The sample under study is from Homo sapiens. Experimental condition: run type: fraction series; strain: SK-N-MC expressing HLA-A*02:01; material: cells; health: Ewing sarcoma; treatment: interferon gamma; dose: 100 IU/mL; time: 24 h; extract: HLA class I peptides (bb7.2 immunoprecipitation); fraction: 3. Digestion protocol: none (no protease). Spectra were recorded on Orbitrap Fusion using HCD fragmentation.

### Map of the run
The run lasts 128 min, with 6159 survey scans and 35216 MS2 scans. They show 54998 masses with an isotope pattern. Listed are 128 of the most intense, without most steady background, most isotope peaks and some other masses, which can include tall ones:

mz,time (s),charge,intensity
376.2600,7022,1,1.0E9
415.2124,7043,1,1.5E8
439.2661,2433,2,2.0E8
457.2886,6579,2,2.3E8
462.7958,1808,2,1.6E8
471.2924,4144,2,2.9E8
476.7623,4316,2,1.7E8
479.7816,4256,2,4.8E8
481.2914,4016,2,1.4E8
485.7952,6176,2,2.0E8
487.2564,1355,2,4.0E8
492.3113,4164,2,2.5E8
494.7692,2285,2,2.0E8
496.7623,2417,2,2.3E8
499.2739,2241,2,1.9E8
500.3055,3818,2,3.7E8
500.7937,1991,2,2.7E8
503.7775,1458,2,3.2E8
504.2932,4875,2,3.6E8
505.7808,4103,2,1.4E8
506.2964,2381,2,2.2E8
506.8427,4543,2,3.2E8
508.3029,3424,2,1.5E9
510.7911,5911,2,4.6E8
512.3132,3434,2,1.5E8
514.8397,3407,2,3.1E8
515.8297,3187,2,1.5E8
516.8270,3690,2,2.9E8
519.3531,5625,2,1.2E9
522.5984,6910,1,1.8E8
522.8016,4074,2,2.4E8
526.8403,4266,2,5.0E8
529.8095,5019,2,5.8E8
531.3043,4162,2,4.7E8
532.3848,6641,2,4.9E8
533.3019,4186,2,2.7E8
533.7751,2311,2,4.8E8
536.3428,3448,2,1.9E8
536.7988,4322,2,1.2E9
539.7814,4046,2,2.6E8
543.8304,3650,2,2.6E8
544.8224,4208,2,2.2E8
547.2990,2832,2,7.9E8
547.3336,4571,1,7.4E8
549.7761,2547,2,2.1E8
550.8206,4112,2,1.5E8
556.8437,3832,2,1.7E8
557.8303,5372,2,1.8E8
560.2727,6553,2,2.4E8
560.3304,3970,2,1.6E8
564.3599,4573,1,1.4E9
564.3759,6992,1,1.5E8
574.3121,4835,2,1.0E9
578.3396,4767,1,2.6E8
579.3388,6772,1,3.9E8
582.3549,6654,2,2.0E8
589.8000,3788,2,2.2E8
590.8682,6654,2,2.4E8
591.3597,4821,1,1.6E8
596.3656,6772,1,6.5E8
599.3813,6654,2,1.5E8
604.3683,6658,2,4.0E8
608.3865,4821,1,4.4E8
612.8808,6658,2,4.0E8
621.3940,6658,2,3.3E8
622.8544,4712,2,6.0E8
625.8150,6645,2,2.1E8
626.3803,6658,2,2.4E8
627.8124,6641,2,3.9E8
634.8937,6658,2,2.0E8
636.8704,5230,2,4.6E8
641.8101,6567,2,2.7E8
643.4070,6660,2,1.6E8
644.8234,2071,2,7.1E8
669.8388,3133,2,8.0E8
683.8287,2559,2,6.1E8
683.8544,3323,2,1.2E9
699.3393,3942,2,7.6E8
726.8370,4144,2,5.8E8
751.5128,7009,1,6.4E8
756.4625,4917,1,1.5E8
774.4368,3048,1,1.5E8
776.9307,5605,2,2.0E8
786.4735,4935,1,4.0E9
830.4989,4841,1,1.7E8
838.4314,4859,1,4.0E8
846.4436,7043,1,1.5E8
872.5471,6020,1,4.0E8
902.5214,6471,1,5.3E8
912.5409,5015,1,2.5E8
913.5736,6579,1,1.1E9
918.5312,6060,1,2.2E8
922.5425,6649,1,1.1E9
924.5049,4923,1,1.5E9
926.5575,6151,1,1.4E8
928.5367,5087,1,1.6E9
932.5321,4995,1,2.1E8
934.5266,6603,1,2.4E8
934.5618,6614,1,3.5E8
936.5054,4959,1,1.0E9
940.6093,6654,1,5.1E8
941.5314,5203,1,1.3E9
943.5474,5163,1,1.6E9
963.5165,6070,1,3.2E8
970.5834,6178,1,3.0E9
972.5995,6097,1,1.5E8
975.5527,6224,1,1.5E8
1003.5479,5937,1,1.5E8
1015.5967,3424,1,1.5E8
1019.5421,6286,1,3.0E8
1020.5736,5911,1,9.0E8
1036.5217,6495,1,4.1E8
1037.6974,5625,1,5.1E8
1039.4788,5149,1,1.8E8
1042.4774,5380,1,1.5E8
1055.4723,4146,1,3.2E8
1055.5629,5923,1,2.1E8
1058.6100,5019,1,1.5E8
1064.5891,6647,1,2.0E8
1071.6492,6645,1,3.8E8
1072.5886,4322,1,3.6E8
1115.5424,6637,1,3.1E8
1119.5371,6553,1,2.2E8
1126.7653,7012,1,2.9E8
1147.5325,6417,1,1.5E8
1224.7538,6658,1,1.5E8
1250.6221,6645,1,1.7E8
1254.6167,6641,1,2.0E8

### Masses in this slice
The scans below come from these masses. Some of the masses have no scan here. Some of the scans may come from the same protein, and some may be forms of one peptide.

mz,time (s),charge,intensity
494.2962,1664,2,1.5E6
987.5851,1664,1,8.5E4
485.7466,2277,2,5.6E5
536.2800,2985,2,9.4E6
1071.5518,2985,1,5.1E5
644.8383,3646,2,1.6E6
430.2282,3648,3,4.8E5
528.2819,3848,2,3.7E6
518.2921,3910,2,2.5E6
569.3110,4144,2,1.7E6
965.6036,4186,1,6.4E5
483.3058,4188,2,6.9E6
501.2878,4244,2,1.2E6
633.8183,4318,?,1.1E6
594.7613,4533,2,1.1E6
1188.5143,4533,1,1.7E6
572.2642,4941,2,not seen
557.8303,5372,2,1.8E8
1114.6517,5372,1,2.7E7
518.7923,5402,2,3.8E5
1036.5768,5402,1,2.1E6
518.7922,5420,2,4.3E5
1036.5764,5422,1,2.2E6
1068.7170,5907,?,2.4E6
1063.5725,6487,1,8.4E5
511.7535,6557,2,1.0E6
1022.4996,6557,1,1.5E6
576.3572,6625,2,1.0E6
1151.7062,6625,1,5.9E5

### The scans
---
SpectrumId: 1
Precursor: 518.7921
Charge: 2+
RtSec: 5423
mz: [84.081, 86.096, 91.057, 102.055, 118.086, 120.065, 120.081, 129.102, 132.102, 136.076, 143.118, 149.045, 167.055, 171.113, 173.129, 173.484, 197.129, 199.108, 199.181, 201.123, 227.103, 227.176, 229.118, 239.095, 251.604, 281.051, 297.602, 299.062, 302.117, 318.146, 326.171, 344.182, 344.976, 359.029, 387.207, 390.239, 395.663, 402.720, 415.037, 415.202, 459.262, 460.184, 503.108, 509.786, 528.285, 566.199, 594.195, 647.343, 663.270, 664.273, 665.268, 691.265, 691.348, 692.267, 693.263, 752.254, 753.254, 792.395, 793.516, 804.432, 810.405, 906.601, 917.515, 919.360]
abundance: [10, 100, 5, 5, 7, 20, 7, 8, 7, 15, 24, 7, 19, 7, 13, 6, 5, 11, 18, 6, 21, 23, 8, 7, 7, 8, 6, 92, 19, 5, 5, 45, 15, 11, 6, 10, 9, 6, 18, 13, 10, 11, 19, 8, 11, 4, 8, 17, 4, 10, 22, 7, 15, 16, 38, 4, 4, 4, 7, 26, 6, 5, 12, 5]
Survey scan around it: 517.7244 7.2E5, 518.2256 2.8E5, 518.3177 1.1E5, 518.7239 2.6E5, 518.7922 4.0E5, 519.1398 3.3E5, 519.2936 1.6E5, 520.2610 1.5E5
Candidate: ILYPGM(+15.99)LLT
Probability correct: 99%
Also possible: none found
Marked peaks:
immonium L/I	86.096
b_7	804.432
b_2	227.176
y_1	120.065
int. PGM(+15.99)	302.117
a_2	199.181
y_6	647.343
immonium Y	136.076
b_6	691.348
int. PGM(+15.99)L	415.202
b_8	917.515
int. PGM(+15.99)LL	528.285
b_3	390.239
p-18(2+)	509.786
y_7	810.405
y_1-18	102.055
int. YPG	318.146
y_7-18	792.395

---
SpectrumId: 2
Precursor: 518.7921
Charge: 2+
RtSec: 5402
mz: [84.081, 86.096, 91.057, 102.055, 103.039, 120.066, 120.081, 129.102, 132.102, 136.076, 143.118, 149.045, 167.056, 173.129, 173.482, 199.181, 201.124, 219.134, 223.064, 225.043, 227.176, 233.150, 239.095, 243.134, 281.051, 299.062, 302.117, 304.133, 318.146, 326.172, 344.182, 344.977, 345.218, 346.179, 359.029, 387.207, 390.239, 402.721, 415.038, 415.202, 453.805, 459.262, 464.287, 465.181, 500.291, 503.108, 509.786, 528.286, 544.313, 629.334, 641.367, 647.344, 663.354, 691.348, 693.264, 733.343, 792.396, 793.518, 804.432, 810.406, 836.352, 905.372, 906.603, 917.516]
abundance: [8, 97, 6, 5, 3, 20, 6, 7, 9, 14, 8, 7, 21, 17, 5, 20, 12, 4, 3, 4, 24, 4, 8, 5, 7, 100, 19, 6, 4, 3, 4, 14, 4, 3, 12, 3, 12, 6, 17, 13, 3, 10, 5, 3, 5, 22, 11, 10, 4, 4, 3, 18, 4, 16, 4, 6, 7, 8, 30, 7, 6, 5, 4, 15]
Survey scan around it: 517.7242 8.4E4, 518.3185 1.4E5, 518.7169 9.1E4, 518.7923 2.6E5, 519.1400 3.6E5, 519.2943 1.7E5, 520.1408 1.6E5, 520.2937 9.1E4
The same precursor as scan 1 and at about the same time. The peaks in common include that scan's b_2, b_3, b_6, b_7, b_8, y_1, y_6 and y_7.
Candidate: ILYPGM(+15.99)LLT
Probability correct: 99%
Also possible: none found
Marked peaks:
immonium L/I	86.096
b_7	804.432
b_2	227.176
a_2	199.181
y_1	120.066
int. PGM(+15.99)	302.117
y_6	647.344
b_6	691.348
b_8	917.516
immonium Y	136.076
int. PGM(+15.99)L	415.202
b_3	390.239
p-18(2+)	509.786
int. PGM(+15.99)LL	528.286
y_7	810.406
y_7-18	792.396
y_1-18	102.055
int. YPG	318.146
y_2	233.150
y_6-18	629.334
a_6	663.354
b_5	544.313
int. YPGM(+15.99)	465.181

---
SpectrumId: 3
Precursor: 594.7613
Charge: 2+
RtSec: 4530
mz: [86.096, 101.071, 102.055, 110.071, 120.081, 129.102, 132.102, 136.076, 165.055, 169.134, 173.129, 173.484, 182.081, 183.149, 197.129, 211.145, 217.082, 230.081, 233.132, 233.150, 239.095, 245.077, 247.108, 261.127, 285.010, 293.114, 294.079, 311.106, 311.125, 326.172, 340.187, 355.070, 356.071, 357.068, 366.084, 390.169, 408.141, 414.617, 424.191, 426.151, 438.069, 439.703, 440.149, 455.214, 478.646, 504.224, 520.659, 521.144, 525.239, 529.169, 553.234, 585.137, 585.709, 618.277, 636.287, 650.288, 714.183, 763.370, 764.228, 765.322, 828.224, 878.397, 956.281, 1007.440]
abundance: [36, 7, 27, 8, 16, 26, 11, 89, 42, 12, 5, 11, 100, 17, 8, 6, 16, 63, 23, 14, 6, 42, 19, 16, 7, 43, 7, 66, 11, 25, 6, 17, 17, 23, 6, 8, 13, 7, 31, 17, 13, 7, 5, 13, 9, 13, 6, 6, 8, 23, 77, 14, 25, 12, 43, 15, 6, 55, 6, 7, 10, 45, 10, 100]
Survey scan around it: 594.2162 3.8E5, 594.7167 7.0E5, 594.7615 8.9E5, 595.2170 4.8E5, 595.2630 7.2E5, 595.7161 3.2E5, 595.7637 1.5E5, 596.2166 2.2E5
Candidate: YM(+15.99)IEPIDEY
Probability correct: 99%
Also possible: none found
Marked peaks:
b_8	1007.440
y_1	182.081
immonium Y	136.076
b_4	553.234
b_2	311.106
b_6	763.370
b_7	878.397
y_2-18	293.114
y_5	636.287
int. DE	245.077
immonium L/I	86.096
b_3	424.191
immonium E	102.055
int. PID	326.172
int. M(+15.99)I-28	233.132
b_2-64	247.108
y_3	426.151
int. PI-28	183.149
int. DE-28	217.082
int. M(+15.99)I	261.127
b_5	650.288
y_3-18	408.141
int. EPID	455.214
y_5-18	618.277
y_2	311.125
int. M(+15.99)IE	390.169
a_4	525.239
int. IEP	340.187
int. PI	211.145

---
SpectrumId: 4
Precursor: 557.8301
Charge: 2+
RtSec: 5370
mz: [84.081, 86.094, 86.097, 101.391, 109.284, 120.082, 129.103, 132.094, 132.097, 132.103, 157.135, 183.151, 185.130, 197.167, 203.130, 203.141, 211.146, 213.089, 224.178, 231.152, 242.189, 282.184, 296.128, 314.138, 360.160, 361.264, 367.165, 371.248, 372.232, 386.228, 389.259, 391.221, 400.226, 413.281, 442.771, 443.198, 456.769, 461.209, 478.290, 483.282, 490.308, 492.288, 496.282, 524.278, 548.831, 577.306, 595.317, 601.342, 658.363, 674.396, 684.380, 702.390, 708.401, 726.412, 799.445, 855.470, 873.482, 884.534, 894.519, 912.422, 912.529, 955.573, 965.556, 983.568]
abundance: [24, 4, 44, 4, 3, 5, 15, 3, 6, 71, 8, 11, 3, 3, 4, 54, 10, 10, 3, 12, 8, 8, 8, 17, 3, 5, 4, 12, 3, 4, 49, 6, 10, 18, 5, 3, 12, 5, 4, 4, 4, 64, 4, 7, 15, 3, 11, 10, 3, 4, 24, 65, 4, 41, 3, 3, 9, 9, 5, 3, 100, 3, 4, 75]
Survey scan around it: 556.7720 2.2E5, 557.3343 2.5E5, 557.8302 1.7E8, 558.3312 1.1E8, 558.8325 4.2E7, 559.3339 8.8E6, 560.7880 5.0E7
Candidate: KLFPDTPLAL
Probability correct: 99%
Also possible: none found
Marked peaks:
b_8	912.529
b_9	983.568
y_1	132.103
b_6	702.390
b_9(2+)	492.288
y_2	203.141
b_3	389.259
immonium L/I	86.097
y_7	726.412
b_6-18	684.380
immonium K-17	84.081
y_4	413.281
int. PDT	314.138
p-18(2+)	548.831
b_8(2+)	456.769
b_3-18	371.248
int. PL-28	183.151
int. PDTPLA	595.317
b_7(2+)	400.226
int. PD	213.089
int. PL	211.146
b_5	601.342
y_8	873.482
a_8	884.534
int. PDT-18	296.128
int. PLA	282.184
b_2	242.189
int. PDTPL	524.278
b_7-18(2+)	391.221
b_8-18	894.519
int. FPDT	461.209
immonium F	120.082
a_3	361.264
a_6	674.396
b_9-18(2+)	483.282
y_7-18	708.401
b_9-18	965.556
b_3-17	372.232
y_2-18	185.130
b_7	799.445
b_2-18	224.178
int. FPD	360.160
a_9	955.573
y_8-18	855.470

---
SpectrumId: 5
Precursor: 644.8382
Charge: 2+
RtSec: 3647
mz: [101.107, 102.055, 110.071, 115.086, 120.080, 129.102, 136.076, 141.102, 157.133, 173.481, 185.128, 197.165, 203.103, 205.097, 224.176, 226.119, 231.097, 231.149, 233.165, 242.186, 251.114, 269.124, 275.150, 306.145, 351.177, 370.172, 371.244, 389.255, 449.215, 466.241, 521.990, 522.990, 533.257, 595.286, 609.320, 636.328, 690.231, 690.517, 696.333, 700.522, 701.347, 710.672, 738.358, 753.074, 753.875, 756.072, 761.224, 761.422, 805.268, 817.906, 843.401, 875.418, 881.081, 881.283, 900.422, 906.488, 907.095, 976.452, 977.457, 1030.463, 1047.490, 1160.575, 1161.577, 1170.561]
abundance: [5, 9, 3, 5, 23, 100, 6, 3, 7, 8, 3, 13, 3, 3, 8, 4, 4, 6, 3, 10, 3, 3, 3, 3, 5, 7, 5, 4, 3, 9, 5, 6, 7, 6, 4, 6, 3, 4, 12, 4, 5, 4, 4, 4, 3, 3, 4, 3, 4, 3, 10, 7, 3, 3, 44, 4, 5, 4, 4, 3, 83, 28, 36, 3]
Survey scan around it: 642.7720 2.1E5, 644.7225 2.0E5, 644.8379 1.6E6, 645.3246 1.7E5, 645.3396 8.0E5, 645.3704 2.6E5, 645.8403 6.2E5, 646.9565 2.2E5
Candidate: KLFGFTERYGA
Probability correct: 99%
Also possible: none found
Marked peaks:
y_9	1047.490
y_8	900.422
y_10 isotope	1161.577
y_10	1160.575
immonium F	120.080
y_6	696.333
b_2	242.186
y_7	843.401
y_4	466.241
immonium E	102.055
b_2-18	224.176
y_5	595.286
p-17(2+)	636.328
immonium Y	136.076
a_1	101.107
b_3-18	371.244
int. TE	231.097
b_3	389.255
int. GFT	306.145
y_4-17	449.215
int. FG	205.097
y_9-17	1030.463
int. TE-28	203.103

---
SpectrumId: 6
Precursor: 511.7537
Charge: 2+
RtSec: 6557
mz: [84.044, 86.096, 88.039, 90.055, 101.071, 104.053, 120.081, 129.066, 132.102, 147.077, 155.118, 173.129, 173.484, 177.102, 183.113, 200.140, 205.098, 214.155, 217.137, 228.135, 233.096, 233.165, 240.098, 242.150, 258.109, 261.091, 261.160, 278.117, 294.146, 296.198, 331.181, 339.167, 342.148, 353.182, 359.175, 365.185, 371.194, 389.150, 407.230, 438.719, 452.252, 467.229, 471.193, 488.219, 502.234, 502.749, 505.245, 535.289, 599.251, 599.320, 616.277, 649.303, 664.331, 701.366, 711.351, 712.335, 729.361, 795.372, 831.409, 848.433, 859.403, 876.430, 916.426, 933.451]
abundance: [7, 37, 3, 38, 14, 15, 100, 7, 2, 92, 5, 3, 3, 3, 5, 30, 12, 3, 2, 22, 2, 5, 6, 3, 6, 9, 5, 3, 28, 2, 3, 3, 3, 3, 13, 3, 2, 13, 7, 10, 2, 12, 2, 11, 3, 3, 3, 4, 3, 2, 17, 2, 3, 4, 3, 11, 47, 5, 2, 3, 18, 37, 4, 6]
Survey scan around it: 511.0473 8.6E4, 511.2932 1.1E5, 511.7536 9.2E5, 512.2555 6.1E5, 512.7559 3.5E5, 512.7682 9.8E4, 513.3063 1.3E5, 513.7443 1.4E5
Candidate: NLMEQLFGA
Probability correct: 99%
Also possible: none found
Marked peaks:
immonium F	120.081
y_2	147.077
b_6	729.361
y_1	90.055
immonium L/I	86.096
b_7	876.430
a_2	200.140
y_3	294.146
b_2	228.135
b_7-17	859.403
b_5	616.277
immonium M	104.053
immonium Q	101.071
b_3	359.175
int. MEQ	389.150
int. FG	205.098
b_6-17	712.335
b_4	488.219
int. ME	261.091
y_4	407.230
immonium E-18	84.044
y_2-18	129.066
int. EQ	258.109
b_8	933.451
int. EQ-18	240.098
int. LF	261.160
y_7	795.372
int. LF-28	233.165
y_5	535.289
a_6	701.366
b_8-17	916.426
int. FG-28	177.102
b_6-18	711.351
b_5-17	599.251
p-18(2+)	502.749
int. EQL-18	353.182
b_3-17	342.148
int. LMEQ	502.234
a_7	848.433
a_3	331.181
y_6	664.331
int. QL	242.150
int. QL-28	214.155
int. ME-28	233.096
b_4-17	471.193
int. EQL	371.194

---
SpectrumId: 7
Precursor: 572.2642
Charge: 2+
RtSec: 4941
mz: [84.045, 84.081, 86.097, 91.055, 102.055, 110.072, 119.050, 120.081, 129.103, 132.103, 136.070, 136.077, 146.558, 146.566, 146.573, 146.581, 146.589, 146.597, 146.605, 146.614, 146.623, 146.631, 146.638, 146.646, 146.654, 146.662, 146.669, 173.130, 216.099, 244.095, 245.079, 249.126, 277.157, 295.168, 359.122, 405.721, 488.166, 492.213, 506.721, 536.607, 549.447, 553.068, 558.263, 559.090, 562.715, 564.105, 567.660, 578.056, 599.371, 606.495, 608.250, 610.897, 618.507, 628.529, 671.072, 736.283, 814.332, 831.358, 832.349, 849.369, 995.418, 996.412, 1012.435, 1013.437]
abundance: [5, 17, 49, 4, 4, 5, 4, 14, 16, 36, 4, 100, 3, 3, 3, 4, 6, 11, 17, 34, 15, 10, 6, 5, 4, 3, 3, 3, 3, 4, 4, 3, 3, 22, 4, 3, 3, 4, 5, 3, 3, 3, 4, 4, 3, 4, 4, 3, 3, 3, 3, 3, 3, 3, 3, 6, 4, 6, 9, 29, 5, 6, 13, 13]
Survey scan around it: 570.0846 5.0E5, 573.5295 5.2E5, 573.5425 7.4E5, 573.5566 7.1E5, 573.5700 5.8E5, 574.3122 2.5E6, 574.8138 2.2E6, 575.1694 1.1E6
Candidate: FTNEDELYL
Probability correct: 99%
Also possible: none found
Marked peaks:
immonium Y	136.077
immonium L/I	86.097
y_1	132.103
b_7	849.369
y_2	295.168
immonium F	120.081
b_8 isotope	1013.437
b_8	1012.435
b_7-17	832.349
b_6	736.283
b_7-18	831.358
immonium E-18	84.045
int. ED	245.079
immonium E	102.055
int. NE	244.095
int. NED	359.122
b_4	492.213
int. TN	216.099
int. NEDE	488.166
y_2-18	277.157
b_2	249.126

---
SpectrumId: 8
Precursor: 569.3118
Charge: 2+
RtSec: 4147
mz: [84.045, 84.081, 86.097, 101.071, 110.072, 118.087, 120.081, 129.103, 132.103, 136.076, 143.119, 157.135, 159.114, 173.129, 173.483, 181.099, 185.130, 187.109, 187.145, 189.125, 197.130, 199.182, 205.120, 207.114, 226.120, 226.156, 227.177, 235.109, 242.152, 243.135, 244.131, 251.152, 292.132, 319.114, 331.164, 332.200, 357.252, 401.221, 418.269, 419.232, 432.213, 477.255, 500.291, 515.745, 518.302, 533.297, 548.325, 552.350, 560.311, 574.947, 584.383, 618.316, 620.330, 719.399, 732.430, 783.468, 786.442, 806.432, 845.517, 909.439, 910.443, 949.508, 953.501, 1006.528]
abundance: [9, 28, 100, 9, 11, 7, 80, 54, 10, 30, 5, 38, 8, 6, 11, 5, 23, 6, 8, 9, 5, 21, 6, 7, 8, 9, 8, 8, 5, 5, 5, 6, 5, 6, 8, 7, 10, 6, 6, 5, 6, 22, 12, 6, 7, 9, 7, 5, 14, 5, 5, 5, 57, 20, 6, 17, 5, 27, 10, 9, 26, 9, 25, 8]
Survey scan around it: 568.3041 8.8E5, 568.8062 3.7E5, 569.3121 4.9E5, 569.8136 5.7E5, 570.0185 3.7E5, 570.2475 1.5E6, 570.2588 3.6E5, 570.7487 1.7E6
Candidate: ALFSVSDKTGL
Probability correct: 99%
Also possible: none found
Marked peaks:
immonium L/I	86.097
immonium F	120.081
y_6	620.330
a_2	157.135
immonium K-17	84.081
y_8	806.432
y_9	953.501
b_2	185.130
y_9(2+)	477.255
y_7	719.399
p-18(2+)	560.311
b_5-18	500.291
y_1	132.103
y_2	189.125
b_9	949.508
y_5	533.297
int. FS	235.109
b_10	1006.528
int. SDK	331.164
int. SV-28	159.114
b_3	332.200
int. FS-28	207.114
b_5	518.302
int. SV	187.109
b_4-18	401.221
y_4	418.269
int. SDKT	432.213
int. DK	244.131
b_4	419.232

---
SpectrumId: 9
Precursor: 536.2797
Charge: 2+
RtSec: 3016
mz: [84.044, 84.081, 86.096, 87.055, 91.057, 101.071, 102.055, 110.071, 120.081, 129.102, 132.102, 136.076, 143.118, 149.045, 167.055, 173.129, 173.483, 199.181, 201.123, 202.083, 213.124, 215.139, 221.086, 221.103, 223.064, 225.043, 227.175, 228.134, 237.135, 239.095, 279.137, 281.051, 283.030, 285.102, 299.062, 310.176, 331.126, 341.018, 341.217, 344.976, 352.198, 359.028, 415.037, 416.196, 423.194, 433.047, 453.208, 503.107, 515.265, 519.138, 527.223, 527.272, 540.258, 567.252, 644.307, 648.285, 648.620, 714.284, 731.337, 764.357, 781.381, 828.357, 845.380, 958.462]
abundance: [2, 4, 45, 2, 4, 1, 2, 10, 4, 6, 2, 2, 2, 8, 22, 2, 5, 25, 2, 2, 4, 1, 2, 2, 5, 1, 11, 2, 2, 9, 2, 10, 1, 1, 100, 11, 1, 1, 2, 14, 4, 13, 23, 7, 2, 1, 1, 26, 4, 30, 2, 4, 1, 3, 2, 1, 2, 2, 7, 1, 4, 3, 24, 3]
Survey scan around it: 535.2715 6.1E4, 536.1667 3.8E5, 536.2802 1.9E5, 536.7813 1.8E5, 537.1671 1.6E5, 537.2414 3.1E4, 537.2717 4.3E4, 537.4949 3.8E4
Candidate: LLNSEVHM(+15.99)L
Probability correct: 99%
Also possible: none found
Marked peaks:
immonium L/I	86.096
a_2	199.181
y_7	845.380
b_2	227.175
immonium H	110.071
y_3	416.196
y_6	731.337
p-18(2+)	527.272
y_3-64	352.198
y_7-64	781.381
y_4	515.265
y_8	958.462
y_7-17	828.357
immonium E	102.055
y_2	279.137
y_5	644.307
immonium E-18	84.044
y_7(2+)	423.194
b_3	341.217
y_1	132.102
immonium N	87.055
y_2-64	215.139
int. SEVH	453.208
int. NSE	331.126

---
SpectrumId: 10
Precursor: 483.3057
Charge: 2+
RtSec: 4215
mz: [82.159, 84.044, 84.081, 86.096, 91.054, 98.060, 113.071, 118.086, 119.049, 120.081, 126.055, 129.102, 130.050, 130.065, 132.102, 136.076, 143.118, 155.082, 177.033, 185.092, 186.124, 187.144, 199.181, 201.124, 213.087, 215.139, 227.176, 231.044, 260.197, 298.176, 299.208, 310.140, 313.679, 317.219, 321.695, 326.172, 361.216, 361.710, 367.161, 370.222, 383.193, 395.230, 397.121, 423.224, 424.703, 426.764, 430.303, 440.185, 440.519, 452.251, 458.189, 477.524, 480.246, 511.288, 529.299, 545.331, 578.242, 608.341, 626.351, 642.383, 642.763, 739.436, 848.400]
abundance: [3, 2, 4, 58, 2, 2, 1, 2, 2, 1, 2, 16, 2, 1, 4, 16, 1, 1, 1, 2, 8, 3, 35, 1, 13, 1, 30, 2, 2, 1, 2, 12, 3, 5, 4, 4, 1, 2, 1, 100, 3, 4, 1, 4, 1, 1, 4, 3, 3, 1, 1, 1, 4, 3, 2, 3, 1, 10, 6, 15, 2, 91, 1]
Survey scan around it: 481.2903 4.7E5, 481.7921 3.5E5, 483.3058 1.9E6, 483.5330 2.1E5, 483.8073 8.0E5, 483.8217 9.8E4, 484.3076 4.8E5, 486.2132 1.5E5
Candidate: ILPPDIGKL
Probability correct: 99%
Also possible: none found
Marked peaks:
y_7(2+)	370.222
y_7	739.436
immonium L/I	86.096
a_2	199.181
b_2	227.176
y_6	642.383
int. PD	213.087
int. PPD	310.140
int. PPDIGK	608.341
int. GK	186.124
y_3	317.219
int. PPDIG	480.246
immonium K-17	84.081
y_4	430.303
y_1	132.102
int. PDI	326.172
int. LPPD	423.224
y_6(2+)	321.695
int. PDIGK	511.288
y_5	545.331
int. PDIG	383.193
y_2	260.197
int. PD-28	185.092
y_3-18	299.208
y_7-17(2+)	361.710
y_7-18(2+)	361.216
y_8(2+)	426.764

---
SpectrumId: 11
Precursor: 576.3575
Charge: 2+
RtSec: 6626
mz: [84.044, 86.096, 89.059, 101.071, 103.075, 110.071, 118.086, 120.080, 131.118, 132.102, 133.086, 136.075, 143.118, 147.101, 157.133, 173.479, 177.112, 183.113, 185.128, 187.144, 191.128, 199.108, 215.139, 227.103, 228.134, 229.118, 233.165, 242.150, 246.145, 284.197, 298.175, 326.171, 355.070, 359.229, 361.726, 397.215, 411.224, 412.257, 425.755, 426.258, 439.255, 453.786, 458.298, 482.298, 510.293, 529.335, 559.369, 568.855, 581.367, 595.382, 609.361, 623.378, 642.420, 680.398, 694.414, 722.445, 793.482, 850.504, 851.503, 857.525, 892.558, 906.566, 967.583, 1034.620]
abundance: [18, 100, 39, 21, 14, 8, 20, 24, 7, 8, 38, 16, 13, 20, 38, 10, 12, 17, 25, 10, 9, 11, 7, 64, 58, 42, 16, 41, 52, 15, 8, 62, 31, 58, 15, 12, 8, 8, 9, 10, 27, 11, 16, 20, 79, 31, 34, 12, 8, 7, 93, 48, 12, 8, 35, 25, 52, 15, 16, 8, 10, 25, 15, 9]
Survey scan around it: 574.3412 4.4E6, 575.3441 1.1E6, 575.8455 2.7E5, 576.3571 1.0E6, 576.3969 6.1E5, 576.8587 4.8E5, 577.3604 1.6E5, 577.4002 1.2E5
Candidate: ALPEVLAVIQV
Probability correct: 99%
Also possible: none found
Marked peaks:
immonium L/I	86.096
int. PEVLAV	609.361
b_5	510.293
int. PE	227.103
int. PEV	326.171
y_2-18	228.134
y_3	359.229
b_8	793.482
y_2	246.145
b_6	623.378
y_2-17	229.118
int. IQ	242.150
a_2	157.133
b_7	694.414
y_5	529.335
int. LPEV	439.255
b_2	185.128
b_9	906.566
immonium Q	101.071
y_1	118.086
a_5	482.298
immonium E-18	84.044
y_4	458.298
int. VLA	284.197
y_9	967.583
y_6	642.420
int. PE-28	199.108
b_10	1034.620
b_4	411.224
int. AVIQ	412.257
a_6	595.382

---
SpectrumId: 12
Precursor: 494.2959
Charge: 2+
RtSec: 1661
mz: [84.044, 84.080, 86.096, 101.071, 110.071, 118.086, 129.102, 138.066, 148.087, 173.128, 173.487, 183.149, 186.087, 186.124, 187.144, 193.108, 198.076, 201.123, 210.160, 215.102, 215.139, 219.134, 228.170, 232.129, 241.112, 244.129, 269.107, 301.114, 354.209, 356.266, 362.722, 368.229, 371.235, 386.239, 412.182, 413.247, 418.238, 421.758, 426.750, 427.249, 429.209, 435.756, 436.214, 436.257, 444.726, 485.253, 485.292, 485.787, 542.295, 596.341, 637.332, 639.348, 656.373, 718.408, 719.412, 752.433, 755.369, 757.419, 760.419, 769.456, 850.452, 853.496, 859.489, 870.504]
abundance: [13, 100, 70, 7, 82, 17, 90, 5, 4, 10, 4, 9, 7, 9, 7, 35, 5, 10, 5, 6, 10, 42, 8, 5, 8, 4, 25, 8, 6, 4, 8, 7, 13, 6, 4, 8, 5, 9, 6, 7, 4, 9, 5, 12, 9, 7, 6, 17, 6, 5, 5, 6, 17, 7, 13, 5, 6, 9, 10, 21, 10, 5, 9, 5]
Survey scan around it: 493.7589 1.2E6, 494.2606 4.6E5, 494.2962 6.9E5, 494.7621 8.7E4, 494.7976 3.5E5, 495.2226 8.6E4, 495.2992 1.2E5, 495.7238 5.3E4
Candidate: KVKDGQLTV
Probability correct: 99%
Also possible: none found
Marked peaks:
immonium K-17	84.080
immonium L/I	86.096
y_2	219.134
b_7	769.456
y_1	118.086
p-17(2+)	485.787
b_6	656.373
immonium Q-17	84.044
y_7	760.419
y_2-18	201.123
b_8(2+)	435.756
y_8	859.489
int. DGQ	301.114
b_2	228.170
immonium Q	101.071
p-18(2+)	485.292
b_8-18(2+)	426.750
b_6-17	639.348
b_8	870.504
b_7-17	752.433
b_2-18	210.160
b_3	356.266
int. KDGQ	429.209

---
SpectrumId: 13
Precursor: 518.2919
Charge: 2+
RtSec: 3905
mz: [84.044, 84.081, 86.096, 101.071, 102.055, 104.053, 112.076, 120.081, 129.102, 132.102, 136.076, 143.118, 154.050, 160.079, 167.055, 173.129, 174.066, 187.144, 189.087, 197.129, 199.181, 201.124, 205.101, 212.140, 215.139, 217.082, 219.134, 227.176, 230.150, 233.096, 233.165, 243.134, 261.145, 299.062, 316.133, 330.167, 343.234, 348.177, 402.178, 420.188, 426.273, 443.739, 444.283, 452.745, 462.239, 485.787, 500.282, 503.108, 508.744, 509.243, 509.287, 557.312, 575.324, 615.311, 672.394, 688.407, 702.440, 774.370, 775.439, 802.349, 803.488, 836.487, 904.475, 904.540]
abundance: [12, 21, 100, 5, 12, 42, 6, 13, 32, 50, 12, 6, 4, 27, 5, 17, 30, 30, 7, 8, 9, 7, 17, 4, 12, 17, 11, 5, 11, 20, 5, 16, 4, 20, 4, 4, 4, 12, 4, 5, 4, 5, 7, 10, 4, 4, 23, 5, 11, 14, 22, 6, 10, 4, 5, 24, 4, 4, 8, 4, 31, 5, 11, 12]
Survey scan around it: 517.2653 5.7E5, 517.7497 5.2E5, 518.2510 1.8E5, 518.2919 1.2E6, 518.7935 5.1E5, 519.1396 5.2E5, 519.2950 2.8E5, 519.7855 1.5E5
Candidate: MTTKLISEL
Probability correct: 99%
Also possible: none found
Marked peaks:
immonium L/I	86.096
y_1	132.102
immonium M	104.053
y_7	803.488
b_6	688.407
p-18(2+)	509.287
immonium K-17	84.081
b_2	233.096
int. IS-28	173.129
a_2	205.101
int. SE	217.082
y_2-18	243.134
y_8	904.540
immonium E	102.055
y_3	348.177
immonium E-18	84.044
b_8	904.475
int. TK	230.150
b_5	575.324
b_8(2+)	452.745
int. LI-28	199.181
b_7	775.439
int. TTKL	444.283
int. IS	201.124
int. SE-28	189.087
b_5-18	557.312
int. LI	227.176
b_8-18(2+)	443.739
int. TK-18	212.140
y_6	702.440
int. TKL	343.234
b_3-18	316.133
y_3-18	330.167
y_2	261.145
b_4	462.239

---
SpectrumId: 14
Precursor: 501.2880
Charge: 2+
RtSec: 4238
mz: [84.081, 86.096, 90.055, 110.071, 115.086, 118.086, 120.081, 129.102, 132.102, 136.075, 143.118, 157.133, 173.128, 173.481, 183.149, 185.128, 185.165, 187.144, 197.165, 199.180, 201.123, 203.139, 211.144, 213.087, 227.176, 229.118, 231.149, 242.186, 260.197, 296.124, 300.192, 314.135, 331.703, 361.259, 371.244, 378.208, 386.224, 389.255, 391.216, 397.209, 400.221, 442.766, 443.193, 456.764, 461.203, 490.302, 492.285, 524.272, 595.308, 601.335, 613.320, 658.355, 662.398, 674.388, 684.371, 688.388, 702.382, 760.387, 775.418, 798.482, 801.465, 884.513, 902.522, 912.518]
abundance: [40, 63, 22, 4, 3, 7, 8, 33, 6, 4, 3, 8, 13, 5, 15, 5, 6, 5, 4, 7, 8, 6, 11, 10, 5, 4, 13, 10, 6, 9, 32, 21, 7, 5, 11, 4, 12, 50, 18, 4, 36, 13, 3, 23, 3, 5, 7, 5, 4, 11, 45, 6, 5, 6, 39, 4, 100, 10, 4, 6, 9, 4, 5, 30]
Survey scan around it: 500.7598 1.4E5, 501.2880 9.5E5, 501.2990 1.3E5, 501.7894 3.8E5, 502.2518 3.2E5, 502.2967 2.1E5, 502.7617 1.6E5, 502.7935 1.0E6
Relative to scan 4, the neutral mass is about 113.08 Da lighter. Shared peaks include that scan's b_2, b_3, b_5, b_6, b_7(2+), b_8 and b_8(2+). Moved by the same mass: scan 4's y_2 to 90.055 (y_1 here), y_4 to 300.192 (y_3 here), y_7 to 613.320 (y_6 here), y_8 to 760.387 (y_7 here).
Candidate: KLFPDTPLA
Probability correct: 99%
Also possible: none found
Marked peaks:
b_6	702.382
immonium L/I	86.096
b_3	389.255
y_6	613.320
immonium K-17	84.081
b_6-18	684.371
b_7(2+)	400.221
y_3	300.192
b_8	912.518
b_8(2+)	456.764
y_1	90.055
int. PDT	314.135
b_7-18(2+)	391.216
int. PL-28	183.149
int. PL	211.144
b_5	601.335
b_3-18	371.244
int. PD	213.087
y_7	760.387
b_2	242.186
int. PDT-18	296.124
immonium F	120.081
p-18(2+)	492.285
y_2	203.139
a_6	674.388
y_2-18	185.128
a_3	361.259
int. PDTPL	524.272
y_6-18	595.308
int. FPDT	461.203

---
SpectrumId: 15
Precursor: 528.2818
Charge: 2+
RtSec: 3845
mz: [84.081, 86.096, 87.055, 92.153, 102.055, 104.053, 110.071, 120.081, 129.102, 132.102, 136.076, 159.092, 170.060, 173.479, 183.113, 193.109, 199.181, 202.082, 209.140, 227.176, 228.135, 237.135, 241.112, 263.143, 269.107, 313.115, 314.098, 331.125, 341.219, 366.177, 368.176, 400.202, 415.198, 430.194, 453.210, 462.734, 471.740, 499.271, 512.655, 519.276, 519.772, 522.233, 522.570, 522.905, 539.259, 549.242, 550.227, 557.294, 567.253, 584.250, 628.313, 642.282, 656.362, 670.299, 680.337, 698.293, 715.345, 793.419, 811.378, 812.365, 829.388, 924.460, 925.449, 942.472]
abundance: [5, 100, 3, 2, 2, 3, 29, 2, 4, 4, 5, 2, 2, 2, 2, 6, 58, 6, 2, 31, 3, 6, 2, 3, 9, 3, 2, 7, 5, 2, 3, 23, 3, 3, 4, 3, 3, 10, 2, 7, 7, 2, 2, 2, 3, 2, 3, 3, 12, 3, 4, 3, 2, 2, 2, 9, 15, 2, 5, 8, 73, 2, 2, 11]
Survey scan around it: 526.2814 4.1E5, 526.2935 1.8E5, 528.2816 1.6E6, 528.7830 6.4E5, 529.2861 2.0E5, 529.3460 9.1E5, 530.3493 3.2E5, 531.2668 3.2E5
Compared with scan 9, this peptide measures about 16.00 Da lighter. Shared peaks include that scan's b_2, b_3 and y_1. Moved by the same mass: scan 9's y_2 to 263.143, y_3 to 400.202, y_4 to 499.271, y_5 to 628.313, y_6 to 715.345.
Candidate: LLNSEVHML
Probability correct: 99%
Also possible: none found
Marked peaks:
immonium L/I	86.096
y_7	829.388
a_2	199.181
b_2	227.176
immonium H	110.071
y_3	400.202
y_6	715.345
y_8	942.472
y_4	499.271
int. HM	269.107
y_7-17	812.365
p-17(2+)	519.772
int. NSE	331.125
p-18(2+)	519.276
int. NS	202.082
int. VH	237.135
b_3	341.219
y_7-18	811.378
int. SEVH	453.210
y_5	628.313
y_1	132.102
immonium M	104.053
y_2	263.143
int. VHM	368.176
immonium N	87.055
y_7(2+)	415.198
int. LN	228.135
b_8(2+)	462.734
int. NSEV	430.194
y_8(2+)	471.740
b_5	557.294
int. NSE-18	313.115
int. HM-28	241.112
y_8-17	925.449
int. EVH	366.177
immonium E	102.055
b_8	924.460
int. VH-28	209.140
b_6	656.362
b_7	793.419

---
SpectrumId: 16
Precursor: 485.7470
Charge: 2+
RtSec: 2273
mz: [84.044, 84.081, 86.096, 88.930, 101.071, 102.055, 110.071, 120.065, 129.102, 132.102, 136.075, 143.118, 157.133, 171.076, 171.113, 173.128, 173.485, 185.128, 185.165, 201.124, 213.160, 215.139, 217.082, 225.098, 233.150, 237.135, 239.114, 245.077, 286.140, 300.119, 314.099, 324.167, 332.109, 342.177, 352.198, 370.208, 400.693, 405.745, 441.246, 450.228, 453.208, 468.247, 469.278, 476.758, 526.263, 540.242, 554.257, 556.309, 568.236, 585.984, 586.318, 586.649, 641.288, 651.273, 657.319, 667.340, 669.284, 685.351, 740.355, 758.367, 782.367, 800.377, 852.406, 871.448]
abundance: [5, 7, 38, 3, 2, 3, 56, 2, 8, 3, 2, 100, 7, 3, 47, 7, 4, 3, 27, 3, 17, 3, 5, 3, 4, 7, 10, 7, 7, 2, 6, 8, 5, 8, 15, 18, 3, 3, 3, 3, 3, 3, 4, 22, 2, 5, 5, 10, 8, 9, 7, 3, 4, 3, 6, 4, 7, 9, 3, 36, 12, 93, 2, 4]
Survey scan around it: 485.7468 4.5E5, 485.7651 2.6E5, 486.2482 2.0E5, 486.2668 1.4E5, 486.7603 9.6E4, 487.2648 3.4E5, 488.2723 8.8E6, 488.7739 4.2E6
Candidate: AVDESVHTL
Probability correct: 99%
Also possible: none found
Marked peaks:
a_2	143.118
y_7	800.377
immonium H	110.071
b_2	171.113
immonium L/I	86.096
y_3	370.208
y_3-18	352.198
y_7-18	782.367
y_5	556.309
int. HT	239.114
y_6	685.351
int. SVH	324.167
int. VH	237.135
b_3	286.140
int. DE	245.077
int. DES-18	314.099
int. ES	217.082
immonium E-18	84.044
int. DES	332.109
y_6-18	667.340
y_4	469.278
y_2	233.150
int. ESVH	453.208
y_8(2+)	450.228
immonium E	102.055
y_7(2+)	400.693
y_2-18	215.139
y_1	132.102
Likely also present: VLTSEVHSV (2+, m/z 485.76): b_2 213.160, y_3 342.177, y_4 441.246, y_6 657.319, y_7 758.367, y_8 871.448

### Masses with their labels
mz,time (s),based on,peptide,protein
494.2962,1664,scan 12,KVKDGQLTV,LSG1
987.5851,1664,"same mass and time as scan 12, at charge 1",KVKDGQLTV,LSG1
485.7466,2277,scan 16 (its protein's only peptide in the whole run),AVDESVHTL,AK7 (rests on one peptide)
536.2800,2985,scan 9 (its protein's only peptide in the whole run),LLNSEVHM(+15.99)L,POLR2D (rests on one peptide)
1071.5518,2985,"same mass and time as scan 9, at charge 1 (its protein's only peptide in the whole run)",LLNSEVHM(+15.99)L,POLR2D (rests on one peptide)
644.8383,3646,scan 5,KLFGFTERYGA,DDX11 (or a close relative)
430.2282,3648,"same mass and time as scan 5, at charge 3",KLFGFTERYGA,DDX11 (or a close relative)
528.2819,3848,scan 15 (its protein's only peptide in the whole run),LLNSEVHML,POLR2D (rests on one peptide)
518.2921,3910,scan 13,MTTKLISEL,RIF1
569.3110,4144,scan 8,ALFSVSDKTGL,ATIC
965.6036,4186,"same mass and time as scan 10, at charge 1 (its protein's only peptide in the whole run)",ILPPDIGKL,RSU1 (rests on one peptide)
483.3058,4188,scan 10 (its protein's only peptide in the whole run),ILPPDIGKL,RSU1 (rests on one peptide)
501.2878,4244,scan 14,KLFPDTPLA,ILF3
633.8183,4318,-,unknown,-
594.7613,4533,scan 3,YM(+15.99)IEPIDEY,HSP90AA1
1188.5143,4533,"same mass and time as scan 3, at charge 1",YM(+15.99)IEPIDEY,HSP90AA1
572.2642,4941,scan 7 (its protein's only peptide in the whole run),FTNEDELYL,PPM1D (rests on one peptide)
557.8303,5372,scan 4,KLFPDTPLAL,ILF3
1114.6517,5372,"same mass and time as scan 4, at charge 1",KLFPDTPLAL,ILF3
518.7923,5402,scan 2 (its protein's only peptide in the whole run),ILYPGM(+15.99)LLT,CHD9 (rests on one peptide)
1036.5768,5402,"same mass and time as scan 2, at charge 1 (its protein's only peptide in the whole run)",ILYPGM(+15.99)LLT,CHD9 (rests on one peptide)
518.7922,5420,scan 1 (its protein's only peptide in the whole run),ILYPGM(+15.99)LLT,CHD9 (rests on one peptide)
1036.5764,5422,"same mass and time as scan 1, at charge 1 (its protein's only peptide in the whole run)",ILYPGM(+15.99)LLT,CHD9 (rests on one peptide)
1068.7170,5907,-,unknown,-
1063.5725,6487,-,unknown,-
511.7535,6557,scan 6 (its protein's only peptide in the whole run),NLMEQLFGA,LCA5 (rests on one peptide)
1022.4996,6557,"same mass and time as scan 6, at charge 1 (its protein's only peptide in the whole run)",NLMEQLFGA,LCA5 (rests on one peptide)
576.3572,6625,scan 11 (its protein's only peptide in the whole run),ALPEVLAVIQV,NAT10 (rests on one peptide)
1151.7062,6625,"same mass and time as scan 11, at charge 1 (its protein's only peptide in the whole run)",ALPEVLAVIQV,NAT10 (rests on one peptide)

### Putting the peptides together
- Scans 4 and 14: 2 peptides of Interleukin enhancer-binding factor 3 (ILF3, Q12906). These scans cover residues 587-596 of its 894 residues.